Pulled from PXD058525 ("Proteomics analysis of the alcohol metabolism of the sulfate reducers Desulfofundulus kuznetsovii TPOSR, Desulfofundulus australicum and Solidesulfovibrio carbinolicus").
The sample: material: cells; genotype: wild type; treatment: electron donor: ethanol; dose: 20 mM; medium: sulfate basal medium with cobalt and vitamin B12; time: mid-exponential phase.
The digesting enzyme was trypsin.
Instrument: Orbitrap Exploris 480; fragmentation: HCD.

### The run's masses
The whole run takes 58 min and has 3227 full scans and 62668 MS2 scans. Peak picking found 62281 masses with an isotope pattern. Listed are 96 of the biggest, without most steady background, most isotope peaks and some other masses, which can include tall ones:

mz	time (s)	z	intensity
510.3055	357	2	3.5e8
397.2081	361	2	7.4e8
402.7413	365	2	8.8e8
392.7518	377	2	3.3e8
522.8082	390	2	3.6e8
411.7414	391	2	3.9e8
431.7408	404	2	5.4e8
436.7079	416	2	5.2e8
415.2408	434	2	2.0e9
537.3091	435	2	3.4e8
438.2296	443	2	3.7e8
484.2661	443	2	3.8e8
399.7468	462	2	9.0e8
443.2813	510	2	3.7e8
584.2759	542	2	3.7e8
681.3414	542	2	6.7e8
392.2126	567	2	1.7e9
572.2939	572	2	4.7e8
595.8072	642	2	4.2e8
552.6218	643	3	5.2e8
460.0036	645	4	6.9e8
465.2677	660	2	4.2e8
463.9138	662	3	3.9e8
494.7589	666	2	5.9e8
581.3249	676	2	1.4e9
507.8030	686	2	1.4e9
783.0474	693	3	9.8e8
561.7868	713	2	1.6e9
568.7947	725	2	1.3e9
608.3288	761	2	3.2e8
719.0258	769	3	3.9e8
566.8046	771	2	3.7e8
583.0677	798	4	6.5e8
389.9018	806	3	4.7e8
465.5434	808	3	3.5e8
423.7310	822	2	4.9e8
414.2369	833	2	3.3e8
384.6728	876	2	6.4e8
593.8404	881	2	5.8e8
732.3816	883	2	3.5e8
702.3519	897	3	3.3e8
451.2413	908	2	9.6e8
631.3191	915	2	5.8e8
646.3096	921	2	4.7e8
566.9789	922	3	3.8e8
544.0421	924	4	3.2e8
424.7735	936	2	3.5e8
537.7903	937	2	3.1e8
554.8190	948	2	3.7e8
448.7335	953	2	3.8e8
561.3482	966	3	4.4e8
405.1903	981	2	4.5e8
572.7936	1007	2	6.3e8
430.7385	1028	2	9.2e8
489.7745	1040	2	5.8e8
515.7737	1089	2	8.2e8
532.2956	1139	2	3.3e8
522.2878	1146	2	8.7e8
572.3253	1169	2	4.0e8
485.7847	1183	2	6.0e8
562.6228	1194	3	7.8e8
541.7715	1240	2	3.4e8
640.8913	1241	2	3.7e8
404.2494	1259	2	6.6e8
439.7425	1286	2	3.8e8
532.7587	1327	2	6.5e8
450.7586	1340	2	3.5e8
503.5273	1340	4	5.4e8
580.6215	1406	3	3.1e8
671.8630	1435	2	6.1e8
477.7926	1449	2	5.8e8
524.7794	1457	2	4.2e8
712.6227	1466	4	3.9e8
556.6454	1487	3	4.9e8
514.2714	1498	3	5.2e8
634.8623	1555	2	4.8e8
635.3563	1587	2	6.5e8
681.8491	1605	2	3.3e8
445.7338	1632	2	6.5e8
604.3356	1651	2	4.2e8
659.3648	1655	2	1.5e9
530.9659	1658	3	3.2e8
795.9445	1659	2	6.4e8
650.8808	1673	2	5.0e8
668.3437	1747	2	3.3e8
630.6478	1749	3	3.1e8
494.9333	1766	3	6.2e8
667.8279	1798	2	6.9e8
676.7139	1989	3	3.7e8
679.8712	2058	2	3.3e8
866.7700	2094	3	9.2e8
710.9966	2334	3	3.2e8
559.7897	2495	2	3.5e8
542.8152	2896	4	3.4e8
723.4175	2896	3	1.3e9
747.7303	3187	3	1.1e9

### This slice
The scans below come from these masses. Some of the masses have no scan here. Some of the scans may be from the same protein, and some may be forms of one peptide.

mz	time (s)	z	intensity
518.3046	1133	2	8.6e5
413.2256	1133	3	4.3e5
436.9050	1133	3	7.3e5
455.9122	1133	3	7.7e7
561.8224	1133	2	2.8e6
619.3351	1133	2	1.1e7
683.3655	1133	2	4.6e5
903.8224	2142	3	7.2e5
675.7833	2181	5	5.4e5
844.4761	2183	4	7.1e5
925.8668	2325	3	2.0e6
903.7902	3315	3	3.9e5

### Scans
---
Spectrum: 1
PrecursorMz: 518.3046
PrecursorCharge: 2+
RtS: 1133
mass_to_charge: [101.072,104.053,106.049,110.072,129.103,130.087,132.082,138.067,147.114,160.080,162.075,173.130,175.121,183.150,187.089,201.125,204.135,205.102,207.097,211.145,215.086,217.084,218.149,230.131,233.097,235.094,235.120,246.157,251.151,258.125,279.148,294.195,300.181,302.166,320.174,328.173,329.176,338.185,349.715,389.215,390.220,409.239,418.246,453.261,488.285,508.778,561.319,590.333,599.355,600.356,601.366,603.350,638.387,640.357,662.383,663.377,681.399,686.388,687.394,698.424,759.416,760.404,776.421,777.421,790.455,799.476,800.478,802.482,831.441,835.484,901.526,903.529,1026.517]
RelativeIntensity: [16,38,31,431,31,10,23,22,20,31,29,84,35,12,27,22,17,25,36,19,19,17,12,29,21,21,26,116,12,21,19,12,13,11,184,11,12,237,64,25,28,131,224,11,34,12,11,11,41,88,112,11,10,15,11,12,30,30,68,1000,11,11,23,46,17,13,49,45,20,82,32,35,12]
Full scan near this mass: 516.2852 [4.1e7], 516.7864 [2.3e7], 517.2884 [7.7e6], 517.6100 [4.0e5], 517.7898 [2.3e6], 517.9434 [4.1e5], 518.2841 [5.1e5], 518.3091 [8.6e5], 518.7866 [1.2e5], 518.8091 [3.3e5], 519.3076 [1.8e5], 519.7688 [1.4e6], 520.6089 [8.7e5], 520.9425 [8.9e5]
Candidates:
#1 SIHPLLEAR, probability 0.99
From: ATP synthase gamma chain (atpG, A0A4P6HS73, Solidesulfovibrio carbinolicus)
Peak identities: 175.121 y1 | 246.157 y2 | 488.285 y4 | 601.366 y5 | 698.424 y6 | 349.715 y6^2+ | 835.484 y7 | 418.246 y7^2+ | 201.125 b2 | 338.185 b3 | 790.455 b7 | 681.399 y6-NH3 | 409.239 y7-H2O^2+ | 320.174 b3-H2O | 173.130 a2 | 183.150 internal PL-CO | 211.145 internal PL | 235.120 internal HP | 251.151 internal IH | 110.072 immonium H

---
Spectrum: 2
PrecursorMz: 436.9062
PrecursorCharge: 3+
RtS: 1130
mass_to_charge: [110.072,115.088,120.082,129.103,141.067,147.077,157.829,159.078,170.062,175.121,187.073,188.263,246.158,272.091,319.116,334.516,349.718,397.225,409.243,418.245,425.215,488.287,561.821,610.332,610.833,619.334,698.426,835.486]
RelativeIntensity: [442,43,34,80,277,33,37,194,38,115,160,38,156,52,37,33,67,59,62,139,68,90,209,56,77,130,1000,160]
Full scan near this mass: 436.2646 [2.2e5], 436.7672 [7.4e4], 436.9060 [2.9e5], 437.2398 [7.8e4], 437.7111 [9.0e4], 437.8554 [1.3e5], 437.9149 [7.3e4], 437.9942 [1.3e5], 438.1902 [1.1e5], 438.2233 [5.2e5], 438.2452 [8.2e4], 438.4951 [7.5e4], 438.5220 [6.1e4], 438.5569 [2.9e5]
Against scan 1, the neutral mass is about 273.10 Da heavier. Shared peaks include that scan's y1, y2, y4, y6, y6^2+, y7 and y7^2+.
Candidates:
#1 ADSSIHPLLEAR, probability 0.99
From: ATP synthase gamma chain (atpG, A0A4P6HS73, Solidesulfovibrio carbinolicus)
Peak identities: 175.121 y1 | 246.158 y2 | 488.287 y4 | 698.426 y6 | 349.718 y6^2+ | 835.486 y7 | 418.245 y7^2+ | 561.821 y10^2+ | 619.334 y11^2+ | 187.073 b2 | 409.243 y7-H2O^2+ | 610.332 y11-H2O^2+ | 159.078 a2 | 425.215 internal SSIH | 110.072 immonium H | 610.833 y11-H2O^2+ M+1

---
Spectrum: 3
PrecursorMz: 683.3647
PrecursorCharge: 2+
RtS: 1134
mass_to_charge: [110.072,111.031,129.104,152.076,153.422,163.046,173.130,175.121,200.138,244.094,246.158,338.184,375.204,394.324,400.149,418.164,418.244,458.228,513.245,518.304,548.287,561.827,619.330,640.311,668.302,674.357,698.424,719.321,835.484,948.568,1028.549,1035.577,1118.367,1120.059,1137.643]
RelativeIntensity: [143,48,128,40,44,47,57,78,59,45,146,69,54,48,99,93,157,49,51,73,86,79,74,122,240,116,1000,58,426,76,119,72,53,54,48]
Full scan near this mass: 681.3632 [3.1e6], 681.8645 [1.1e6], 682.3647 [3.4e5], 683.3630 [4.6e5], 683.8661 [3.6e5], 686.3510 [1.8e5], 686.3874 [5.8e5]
Against scan 2, the neutral mass is about 57.02 Da heavier. The two peak together, so the shorter may have broken off the longer in the ion source. The peaks in common include that scan's y1, y2, y6, y7, y7^2+, y10^2+ and y11^2+. Moved by the same mass: that scan's b2 to 244.094 (b3 here).
Candidates:
#1 GADSSIHPLLEAR, probability 0.99
From: ATP synthase gamma chain (atpG, A0A4P6HS73, Solidesulfovibrio carbinolicus)
Peak identities: 175.121 y1 | 246.158 y2 | 375.204 y3 | 698.424 y6 | 835.484 y7 | 418.244 y7^2+ | 948.568 y8 | 518.304 y9^2+ | 561.827 y10^2+ | 619.330 y11^2+ | 244.094 b3 | 418.164 b5 | 668.302 b7 | 400.149 b5-H2O | 640.311 a7 | 674.357 p-H2O^2+ | 338.184 internal SIH | 110.072 immonium H

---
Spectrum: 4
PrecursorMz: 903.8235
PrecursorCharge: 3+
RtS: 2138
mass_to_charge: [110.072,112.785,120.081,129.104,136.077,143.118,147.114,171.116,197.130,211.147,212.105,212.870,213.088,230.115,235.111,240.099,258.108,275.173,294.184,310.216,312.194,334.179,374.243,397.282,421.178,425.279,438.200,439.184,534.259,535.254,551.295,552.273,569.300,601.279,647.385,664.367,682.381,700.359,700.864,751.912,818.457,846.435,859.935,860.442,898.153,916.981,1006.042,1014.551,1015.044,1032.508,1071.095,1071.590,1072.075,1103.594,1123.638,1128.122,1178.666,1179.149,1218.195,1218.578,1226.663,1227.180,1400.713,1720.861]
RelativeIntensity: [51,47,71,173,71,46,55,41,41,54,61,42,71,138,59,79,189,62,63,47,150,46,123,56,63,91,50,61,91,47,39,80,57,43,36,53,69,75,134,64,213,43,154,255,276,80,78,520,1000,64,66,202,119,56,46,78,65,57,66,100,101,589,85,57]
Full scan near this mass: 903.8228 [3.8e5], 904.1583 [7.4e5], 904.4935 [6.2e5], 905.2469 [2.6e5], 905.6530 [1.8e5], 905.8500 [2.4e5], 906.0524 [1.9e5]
Candidates:
#1 QEPTLLPVLPLSPAEAGEVKEDVGAK with a sodium ion in place of a proton (+21.982 Da) (unlocalised), probability 0.40
#2 other, probability 0.60
From: ATP synthase gamma chain (atpG, A0A4P6HS73, Solidesulfovibrio carbinolicus), if the peptide is right
Peak identities: 147.114 y1 | 275.173 y3 | 374.243 y4 | 859.935 y17^2+ | 1014.551 y20^2+ | 1071.095 y21^2+ | 1226.663 y24^2+ | 258.108 b2 | 569.300 b5 | 682.381 b6 | 129.104 y1-H2O | 601.279 y6-NH3 | 1006.042 y20-NH3^2+ | 240.099 b2-H2O | 438.200 b4-H2O | 439.184 b4-NH3 | 551.295 b5-H2O | 552.273 b5-NH3 | 664.367 b6-H2O | 1071.590 b10-NH3 | 230.115 a2 | 898.153 p-NH3^3+ | 294.184 internal PTL-H2O | 310.216 internal LPV | 312.194 internal PTL | 425.279 internal PTLL | 860.442 y17^2+ M+1 | 1015.044 y20^2+ M+1

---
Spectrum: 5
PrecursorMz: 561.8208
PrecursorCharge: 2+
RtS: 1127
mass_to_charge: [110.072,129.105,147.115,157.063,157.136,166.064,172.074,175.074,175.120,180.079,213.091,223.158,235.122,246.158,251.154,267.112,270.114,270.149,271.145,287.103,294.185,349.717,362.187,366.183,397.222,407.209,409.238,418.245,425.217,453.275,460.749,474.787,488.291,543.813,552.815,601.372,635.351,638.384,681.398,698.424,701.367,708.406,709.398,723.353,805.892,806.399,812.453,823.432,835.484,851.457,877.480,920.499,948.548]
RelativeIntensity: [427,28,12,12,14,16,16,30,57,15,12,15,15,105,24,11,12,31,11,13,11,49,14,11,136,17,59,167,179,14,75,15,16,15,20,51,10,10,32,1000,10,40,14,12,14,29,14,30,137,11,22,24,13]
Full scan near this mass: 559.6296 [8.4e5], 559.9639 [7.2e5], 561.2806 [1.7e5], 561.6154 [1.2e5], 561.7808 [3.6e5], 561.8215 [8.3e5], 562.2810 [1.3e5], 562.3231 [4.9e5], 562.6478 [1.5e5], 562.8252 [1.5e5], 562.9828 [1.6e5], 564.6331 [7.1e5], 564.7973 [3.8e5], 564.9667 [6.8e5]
Against scan 1, this peptide measures about 87.03 Da heavier. Recurring here: scan 1's y1, y2, y4, y5, y6, y6^2+, y7 and y7^2+. Moved by the same mass: that scan's b3 to 425.217 (b4 here), b7 to 877.480 (b8 here).
Candidates:
#1 SSIHPLLEAR, probability 0.99
From: ATP synthase gamma chain (atpG, A0A4P6HS73, Solidesulfovibrio carbinolicus)
Peak identities: 175.120 y1 | 246.158 y2 | 488.291 y4 | 601.372 y5 | 698.424 y6 | 349.717 y6^2+ | 835.484 y7 | 418.245 y7^2+ | 474.787 y8^2+ | 175.074 b2 | 425.217 b4 | 635.351 b6 | 877.480 b8 | 681.398 y6-NH3 | 409.238 y7-H2O^2+ | 157.063 b2-H2O | 270.149 b3-H2O | 407.209 b4-H2O | 397.222 a4 | 552.815 p-H2O^2+ | 235.122 internal HP | 453.275 internal PLLE | 110.072 immonium H

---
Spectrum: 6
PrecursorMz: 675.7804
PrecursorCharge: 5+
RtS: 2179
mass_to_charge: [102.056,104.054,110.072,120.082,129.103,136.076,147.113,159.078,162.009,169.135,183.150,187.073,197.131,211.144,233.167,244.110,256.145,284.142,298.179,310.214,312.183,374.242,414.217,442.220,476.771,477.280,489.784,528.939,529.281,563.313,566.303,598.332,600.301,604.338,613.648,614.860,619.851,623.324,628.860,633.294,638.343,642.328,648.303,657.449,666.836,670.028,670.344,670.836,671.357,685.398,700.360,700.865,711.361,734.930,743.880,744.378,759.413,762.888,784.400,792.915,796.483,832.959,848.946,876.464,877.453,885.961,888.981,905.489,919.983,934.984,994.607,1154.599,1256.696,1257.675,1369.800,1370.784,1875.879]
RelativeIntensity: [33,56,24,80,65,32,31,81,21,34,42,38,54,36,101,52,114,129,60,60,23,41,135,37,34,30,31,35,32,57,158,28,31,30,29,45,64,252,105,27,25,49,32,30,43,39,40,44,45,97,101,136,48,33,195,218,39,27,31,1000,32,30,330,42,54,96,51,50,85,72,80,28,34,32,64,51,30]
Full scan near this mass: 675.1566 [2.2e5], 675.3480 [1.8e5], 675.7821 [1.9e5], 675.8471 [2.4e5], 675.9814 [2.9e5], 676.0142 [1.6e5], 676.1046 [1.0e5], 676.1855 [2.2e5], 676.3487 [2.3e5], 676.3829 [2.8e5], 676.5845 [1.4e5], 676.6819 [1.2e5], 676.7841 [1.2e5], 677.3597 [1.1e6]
Candidates:
#1 FISLARQEPTLLPVLPLSPAEAGEVKEDVGAK, probability 0.90
From: ATP synthase gamma chain (atpG, A0A4P6HS73, Solidesulfovibrio carbinolicus)
Peak identities: 147.113 y1 | 374.242 y4 | 700.360 y14^2+ | 743.880 y15^2+ | 848.946 y17^2+ | 566.303 y17^3+ | 905.489 y18^2+ | 1256.696 b11 | 628.860 b11^2+ | 1369.800 b12 | 685.398 b12^2+ | 129.103 y1-H2O | 600.301 y6-H2O | 563.313 b10-H2O^2+ | 619.851 b11-H2O^2+ | 1370.784 b26-NH3^2+ | 233.167 a2 | 298.179 internal PLS | 310.214 internal LPV | 102.056 immonium E | 120.082 immonium F | 700.865 y14^2+ M+1 | 744.378 y15^2+ M+1

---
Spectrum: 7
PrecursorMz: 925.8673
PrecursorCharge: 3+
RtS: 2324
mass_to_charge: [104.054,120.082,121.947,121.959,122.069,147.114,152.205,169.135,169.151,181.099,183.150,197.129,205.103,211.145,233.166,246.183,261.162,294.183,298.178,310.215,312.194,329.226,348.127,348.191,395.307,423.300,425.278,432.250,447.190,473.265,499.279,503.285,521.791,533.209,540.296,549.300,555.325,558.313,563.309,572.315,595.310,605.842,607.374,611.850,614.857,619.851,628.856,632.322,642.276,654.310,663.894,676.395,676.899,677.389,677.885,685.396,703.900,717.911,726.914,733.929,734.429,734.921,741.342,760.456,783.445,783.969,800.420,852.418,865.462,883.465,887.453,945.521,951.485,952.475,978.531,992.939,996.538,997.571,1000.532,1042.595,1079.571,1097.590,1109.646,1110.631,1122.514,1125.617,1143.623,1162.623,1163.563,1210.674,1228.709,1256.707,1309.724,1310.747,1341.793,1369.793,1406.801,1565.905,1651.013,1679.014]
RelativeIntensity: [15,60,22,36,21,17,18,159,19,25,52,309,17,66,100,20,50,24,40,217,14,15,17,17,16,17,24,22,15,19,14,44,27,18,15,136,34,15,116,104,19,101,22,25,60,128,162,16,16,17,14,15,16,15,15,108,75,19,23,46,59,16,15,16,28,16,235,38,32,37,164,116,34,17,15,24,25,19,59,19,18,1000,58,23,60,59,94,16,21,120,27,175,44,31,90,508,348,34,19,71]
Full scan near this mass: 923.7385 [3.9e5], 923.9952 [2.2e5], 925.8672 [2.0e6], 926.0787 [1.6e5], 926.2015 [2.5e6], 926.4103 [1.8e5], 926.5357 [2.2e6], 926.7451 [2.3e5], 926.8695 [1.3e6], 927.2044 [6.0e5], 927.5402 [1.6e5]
Against scan 6, this peptide measures about 599.29 Da lighter. The peaks in common include scan 6's b11, b11^2+, b12, b12^2+ and y1. Moved by the same mass, divided by the ion's charge: scan 6's y17^2+ to 549.300 (y11^2+ here), y18^2+ to 605.842 (y12^2+ here).
Candidates:
#1 FISLARQEPTLLPVLPLSPAEAGEVK, probability 0.99
From: ATP synthase gamma chain (atpG, A0A4P6HS73, Solidesulfovibrio carbinolicus)
Peak identities: 147.114 y1 | 246.183 y2 | 432.250 y4 | 503.285 y5 | 632.322 y6 | 800.420 y8 | 887.453 y9 | 1000.532 y10 | 1097.590 y11 | 549.300 y11^2+ | 1210.674 y12 | 605.842 y12^2+ | 1406.801 y14 | 703.900 y14^2+ | 261.162 b2 | 348.191 b3 | 945.521 b8 | 473.265 b8^2+ | 521.791 b9^2+ | 1143.623 b10 | 572.315 b10^2+ | 1256.707 b11 | 628.856 b11^2+ | 1369.793 b12 | 685.396 b12^2+ | 733.929 b13^2+ | 1565.905 b14 | 1679.014 b15 | 1079.571 y11-H2O | 540.296 y11-H2O^2+ | 1125.617 b10-H2O | 563.309 b10-H2O^2+ | 619.851 b11-H2O^2+ | 676.395 b12-H2O^2+ | 233.166 a2 | 1228.709 a11 | 1341.793 a12 | 1651.013 a15 | 169.135 internal PV-CO | 183.150 internal LP-CO | 197.129 internal PV | 211.145 internal LP | 294.183 internal PTL-H2O | 298.178 internal PLS | 310.215 internal LPV | 312.194 internal PTL | 423.300 internal LLPV | 425.278 internal PTLL | 595.310 internal PLSPAE | 120.082 immonium F | 676.899 b12-H2O^2+ M+1 | 734.429 b13^2+ M+1

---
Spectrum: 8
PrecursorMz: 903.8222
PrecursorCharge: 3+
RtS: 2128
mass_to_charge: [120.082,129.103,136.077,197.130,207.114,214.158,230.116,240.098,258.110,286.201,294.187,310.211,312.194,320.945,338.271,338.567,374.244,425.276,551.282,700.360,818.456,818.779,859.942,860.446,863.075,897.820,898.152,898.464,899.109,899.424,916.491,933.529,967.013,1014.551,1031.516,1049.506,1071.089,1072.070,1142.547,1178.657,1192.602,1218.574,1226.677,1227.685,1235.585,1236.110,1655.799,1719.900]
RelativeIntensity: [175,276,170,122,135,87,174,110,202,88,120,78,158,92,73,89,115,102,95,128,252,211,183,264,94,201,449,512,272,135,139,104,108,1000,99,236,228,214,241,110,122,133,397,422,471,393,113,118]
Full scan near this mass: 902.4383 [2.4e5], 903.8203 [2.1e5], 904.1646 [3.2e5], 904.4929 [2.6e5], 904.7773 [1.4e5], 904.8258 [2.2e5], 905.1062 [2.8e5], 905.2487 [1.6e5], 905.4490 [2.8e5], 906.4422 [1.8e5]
Candidates:
#1 QEPTLLPVLPLSPAEAGEVKEDVGAK and a sodium ion in place of a proton (+21.982 Da), position not fixed by the fragments, probability 0.40
#2 other, probability 0.60
From: ATP synthase gamma chain (atpG, A0A4P6HS73, Solidesulfovibrio carbinolicus), if the peptide is right
Peak identities: 374.244 y4 | 859.942 y17^2+ | 916.491 y18^2+ | 1014.551 y20^2+ | 1071.089 y21^2+ | 1226.677 y24^2+ | 258.110 b2 | 129.103 y1-H2O | 1235.585 y12-H2O | 240.098 b2-H2O | 551.282 b5-H2O | 230.116 a2 | 897.820 p-H2O^3+ | 898.152 p-NH3^3+ | 294.187 internal PTL-H2O | 312.194 internal PTL | 860.446 y17^2+ M+1

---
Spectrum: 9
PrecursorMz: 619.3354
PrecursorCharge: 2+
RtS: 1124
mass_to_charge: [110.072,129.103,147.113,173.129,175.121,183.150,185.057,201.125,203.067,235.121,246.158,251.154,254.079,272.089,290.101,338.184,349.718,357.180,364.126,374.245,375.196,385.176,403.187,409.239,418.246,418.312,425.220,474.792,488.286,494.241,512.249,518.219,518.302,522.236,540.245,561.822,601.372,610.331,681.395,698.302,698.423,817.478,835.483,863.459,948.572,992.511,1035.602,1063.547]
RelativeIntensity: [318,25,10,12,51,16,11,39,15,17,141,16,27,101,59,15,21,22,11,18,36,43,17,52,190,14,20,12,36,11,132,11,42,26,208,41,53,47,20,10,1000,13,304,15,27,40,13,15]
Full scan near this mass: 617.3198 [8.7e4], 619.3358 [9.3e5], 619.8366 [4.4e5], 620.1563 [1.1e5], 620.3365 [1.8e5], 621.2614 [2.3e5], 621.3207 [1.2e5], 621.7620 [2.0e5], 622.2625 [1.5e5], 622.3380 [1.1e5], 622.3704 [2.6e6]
Against scan 2, this peptide measures about 71.04 Da lighter. The two peak together, so the shorter may have broken off the longer in the ion source. Shared peaks include scan 2's y1, y2, y4, y6, y6^2+, y7, y7^2+ and y10^2+.
Candidates:
#1 DSSIHPLLEAR, probability 0.99
From: ATP synthase gamma chain (atpG, A0A4P6HS73, Solidesulfovibrio carbinolicus)
Peak identities: 175.121 y1 | 246.158 y2 | 375.196 y3 | 488.286 y4 | 601.372 y5 | 698.423 y6 | 349.718 y6^2+ | 835.483 y7 | 418.246 y7^2+ | 948.572 y8 | 474.792 y8^2+ | 1035.602 y9 | 518.302 y9^2+ | 561.822 y10^2+ | 203.067 b2 | 290.101 b3 | 403.187 b4 | 540.245 b5 | 863.459 b8 | 992.511 b9 | 1063.547 b10 | 681.395 y6-NH3 | 817.478 y7-H2O | 409.239 y7-H2O^2+ | 185.057 b2-H2O | 272.089 b3-H2O | 385.176 b4-H2O | 522.236 b5-H2O | 512.249 a5 | 610.331 p-H2O^2+ | 173.129 internal SI-CO | 201.125 internal SI | 235.121 internal HP | 251.154 internal IH | 338.184 internal SIH | 425.220 internal SSIH | 110.072 immonium H

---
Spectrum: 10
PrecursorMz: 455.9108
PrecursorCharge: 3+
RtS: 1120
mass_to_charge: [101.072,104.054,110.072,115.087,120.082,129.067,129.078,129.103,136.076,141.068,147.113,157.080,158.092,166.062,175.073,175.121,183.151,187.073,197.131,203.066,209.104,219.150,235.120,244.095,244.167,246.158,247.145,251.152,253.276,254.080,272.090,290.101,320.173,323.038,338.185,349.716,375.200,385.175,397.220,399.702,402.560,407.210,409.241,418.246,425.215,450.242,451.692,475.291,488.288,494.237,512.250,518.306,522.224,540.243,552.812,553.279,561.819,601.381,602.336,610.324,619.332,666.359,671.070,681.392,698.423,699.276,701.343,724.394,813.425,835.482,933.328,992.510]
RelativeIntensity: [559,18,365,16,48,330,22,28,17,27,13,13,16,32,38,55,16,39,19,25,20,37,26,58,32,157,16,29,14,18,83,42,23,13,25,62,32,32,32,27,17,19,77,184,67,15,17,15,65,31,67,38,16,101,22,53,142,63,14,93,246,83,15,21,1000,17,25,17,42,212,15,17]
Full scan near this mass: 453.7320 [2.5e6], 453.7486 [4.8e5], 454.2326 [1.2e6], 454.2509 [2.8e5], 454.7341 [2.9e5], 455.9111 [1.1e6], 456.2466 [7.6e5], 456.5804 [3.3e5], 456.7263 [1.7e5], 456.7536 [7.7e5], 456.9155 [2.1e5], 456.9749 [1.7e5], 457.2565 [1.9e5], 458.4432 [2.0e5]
The same neutral mass as scan 3, in a different charge state and at about the same time. Shared peaks include scan 3's y2, y3, y6, y7, y7^2+, y9^2+, y10^2+ and y11^2+.
Candidates:
#1 GADSSIHPLLEAR, probability 0.99
From: ATP synthase gamma chain (atpG, A0A4P6HS73, Solidesulfovibrio carbinolicus)
Peak identities: 175.121 y1 | 246.158 y2 | 375.200 y3 | 488.288 y4 | 601.381 y5 | 698.423 y6 | 349.716 y6^2+ | 835.482 y7 | 418.246 y7^2+ | 518.306 y9^2+ | 561.819 y10^2+ | 619.332 y11^2+ | 129.067 b2 | 244.095 b3 | 158.092 y1-NH3 | 681.392 y6-NH3 | 409.241 y7-H2O^2+ | 552.812 y10-H2O^2+ | 610.324 y11-H2O^2+ | 101.072 a2 | 450.242 p-NH3^3+ | 175.073 internal SS | 187.073 internal AD | 203.066 internal DS | 235.120 internal HP | 251.152 internal IH | 272.090 internal DSS-H2O | 290.101 internal DSS | 320.173 internal SIH-H2O | 338.185 internal SIH | 425.215 internal SSIH | 110.072 immonium H

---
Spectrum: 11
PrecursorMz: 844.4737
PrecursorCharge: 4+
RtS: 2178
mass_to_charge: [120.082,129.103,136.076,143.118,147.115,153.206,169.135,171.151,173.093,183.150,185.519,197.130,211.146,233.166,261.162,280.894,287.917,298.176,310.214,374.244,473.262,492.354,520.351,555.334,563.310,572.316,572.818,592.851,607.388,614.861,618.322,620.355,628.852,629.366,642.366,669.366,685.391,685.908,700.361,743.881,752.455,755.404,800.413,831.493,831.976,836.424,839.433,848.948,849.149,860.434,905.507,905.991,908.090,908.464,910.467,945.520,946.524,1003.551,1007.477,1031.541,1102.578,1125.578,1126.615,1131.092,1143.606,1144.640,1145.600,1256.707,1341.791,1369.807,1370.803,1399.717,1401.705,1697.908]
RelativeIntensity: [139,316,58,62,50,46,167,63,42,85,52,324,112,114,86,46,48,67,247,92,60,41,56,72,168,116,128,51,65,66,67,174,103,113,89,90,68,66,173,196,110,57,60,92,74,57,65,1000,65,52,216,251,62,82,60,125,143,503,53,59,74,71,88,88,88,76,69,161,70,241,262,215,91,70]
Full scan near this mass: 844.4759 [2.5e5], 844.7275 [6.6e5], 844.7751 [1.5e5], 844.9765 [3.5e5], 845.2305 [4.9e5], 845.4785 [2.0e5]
The same neutral mass as scan 6, in a different charge state and at about the same time. Recurring here: scan 6's b12, b12^2+, y1, y4, y14^2+, y15^2+, y17^2+ and y18^2+.
Candidates:
#1 FISLARQEPTLLPVLPLSPAEAGEVKEDVGAK, probability 0.90
From: ATP synthase gamma chain (atpG, A0A4P6HS73, Solidesulfovibrio carbinolicus)
Peak identities: 147.115 y1 | 374.244 y4 | 618.322 y6 | 1031.541 y10 | 1102.578 y11 | 1399.717 y14 | 700.361 y14^2+ | 743.881 y15^2+ | 800.413 y16^2+ | 848.948 y17^2+ | 905.507 y18^2+ | 1003.551 y20^2+ | 669.366 y20^3+ | 261.162 b2 | 945.520 b8 | 473.262 b8^2+ | 1143.606 b10 | 572.316 b10^2+ | 1256.707 b11 | 628.852 b11^2+ | 1369.807 b12 | 685.391 b12^2+ | 129.103 y1-H2O | 946.524 y19-NH3^2+ | 1126.615 b10-NH3 | 563.310 b10-H2O^2+ | 620.355 b11-NH3^2+ | 831.493 b15-NH3^2+ | 1370.803 b26-NH3^2+ | 233.166 a2 | 1341.791 a12 | 169.135 internal PV-CO | 183.150 internal LP-CO | 197.130 internal PV | 211.146 internal LP | 298.176 internal PLS | 310.214 internal LPV | 520.351 internal PVLPL | 607.388 internal PVLPLS | 120.082 immonium F | 572.818 b10^2+ M+1

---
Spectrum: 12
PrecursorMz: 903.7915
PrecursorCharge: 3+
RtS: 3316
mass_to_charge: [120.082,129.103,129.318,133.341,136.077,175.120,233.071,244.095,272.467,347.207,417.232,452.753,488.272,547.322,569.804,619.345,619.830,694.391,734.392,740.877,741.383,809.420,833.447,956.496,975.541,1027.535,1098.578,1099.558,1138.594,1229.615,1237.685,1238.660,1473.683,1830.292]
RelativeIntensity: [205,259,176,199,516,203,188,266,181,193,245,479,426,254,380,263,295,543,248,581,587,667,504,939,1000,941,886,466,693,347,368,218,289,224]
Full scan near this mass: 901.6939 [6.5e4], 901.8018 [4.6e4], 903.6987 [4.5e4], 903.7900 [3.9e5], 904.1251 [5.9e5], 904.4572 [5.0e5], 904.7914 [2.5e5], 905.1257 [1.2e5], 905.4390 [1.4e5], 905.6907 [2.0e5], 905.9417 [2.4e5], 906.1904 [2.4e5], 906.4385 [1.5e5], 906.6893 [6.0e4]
Candidates:
#1 RTSFEIVAAYVNEMAAFDFSLATR, probability 0.99
From: ATP synthase gamma chain (atpG, A0A4P6HS73, Solidesulfovibrio carbinolicus)
Peak identities: 175.120 y1 | 347.207 y3 | 547.322 y5 | 694.391 y6 | 809.420 y7 | 956.496 y8 | 1027.535 y9 | 1098.578 y10 | 1229.615 y11 | 734.392 b6 | 833.447 b7 | 417.232 b7^2+ | 452.753 b8^2+ | 975.541 b9 | 488.272 b9^2+ | 1138.594 b10 | 569.804 b10^2+ | 1237.685 b11 | 619.345 b11^2+ | 740.877 b13^2+ | 244.095 internal NE | 120.082 immonium F | 136.077 immonium Y | 741.383 b13^2+ M+1

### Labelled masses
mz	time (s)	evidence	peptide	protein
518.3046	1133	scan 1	SIHPLLEAR	atpG
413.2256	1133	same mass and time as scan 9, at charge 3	DSSIHPLLEAR	atpG
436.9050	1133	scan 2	ADSSIHPLLEAR	atpG
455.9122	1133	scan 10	GADSSIHPLLEAR	atpG
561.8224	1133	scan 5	SSIHPLLEAR	atpG
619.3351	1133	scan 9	DSSIHPLLEAR	atpG
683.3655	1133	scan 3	GADSSIHPLLEAR	atpG
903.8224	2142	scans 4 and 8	QEPTLLPVLPLSPAEAGEVKEDVGAK plus a sodium ion in place of a proton (+21.982 Da), site not determined (only a guess)	atpG, if the peptide is right
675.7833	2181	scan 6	FISLARQEPTLLPVLPLSPAEAGEVKEDVGAK	atpG
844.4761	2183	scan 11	FISLARQEPTLLPVLPLSPAEAGEVKEDVGAK	atpG
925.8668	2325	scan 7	FISLARQEPTLLPVLPLSPAEAGEVK	atpG
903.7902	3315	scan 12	RTSFEIVAAYVNEMAAFDFSLATR	atpG

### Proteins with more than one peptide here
- Scans 1, 2, 3, 5, 6, 7, 9, 10, 11 and 12: 8 peptides of ATP synthase gamma chain (atpG, A0A4P6HS73, Solidesulfovibrio carbinolicus). These scans cover residues 59-71, 129-152 and 176-207 of its 293 residues. Scans 4 and 8 may belong here too.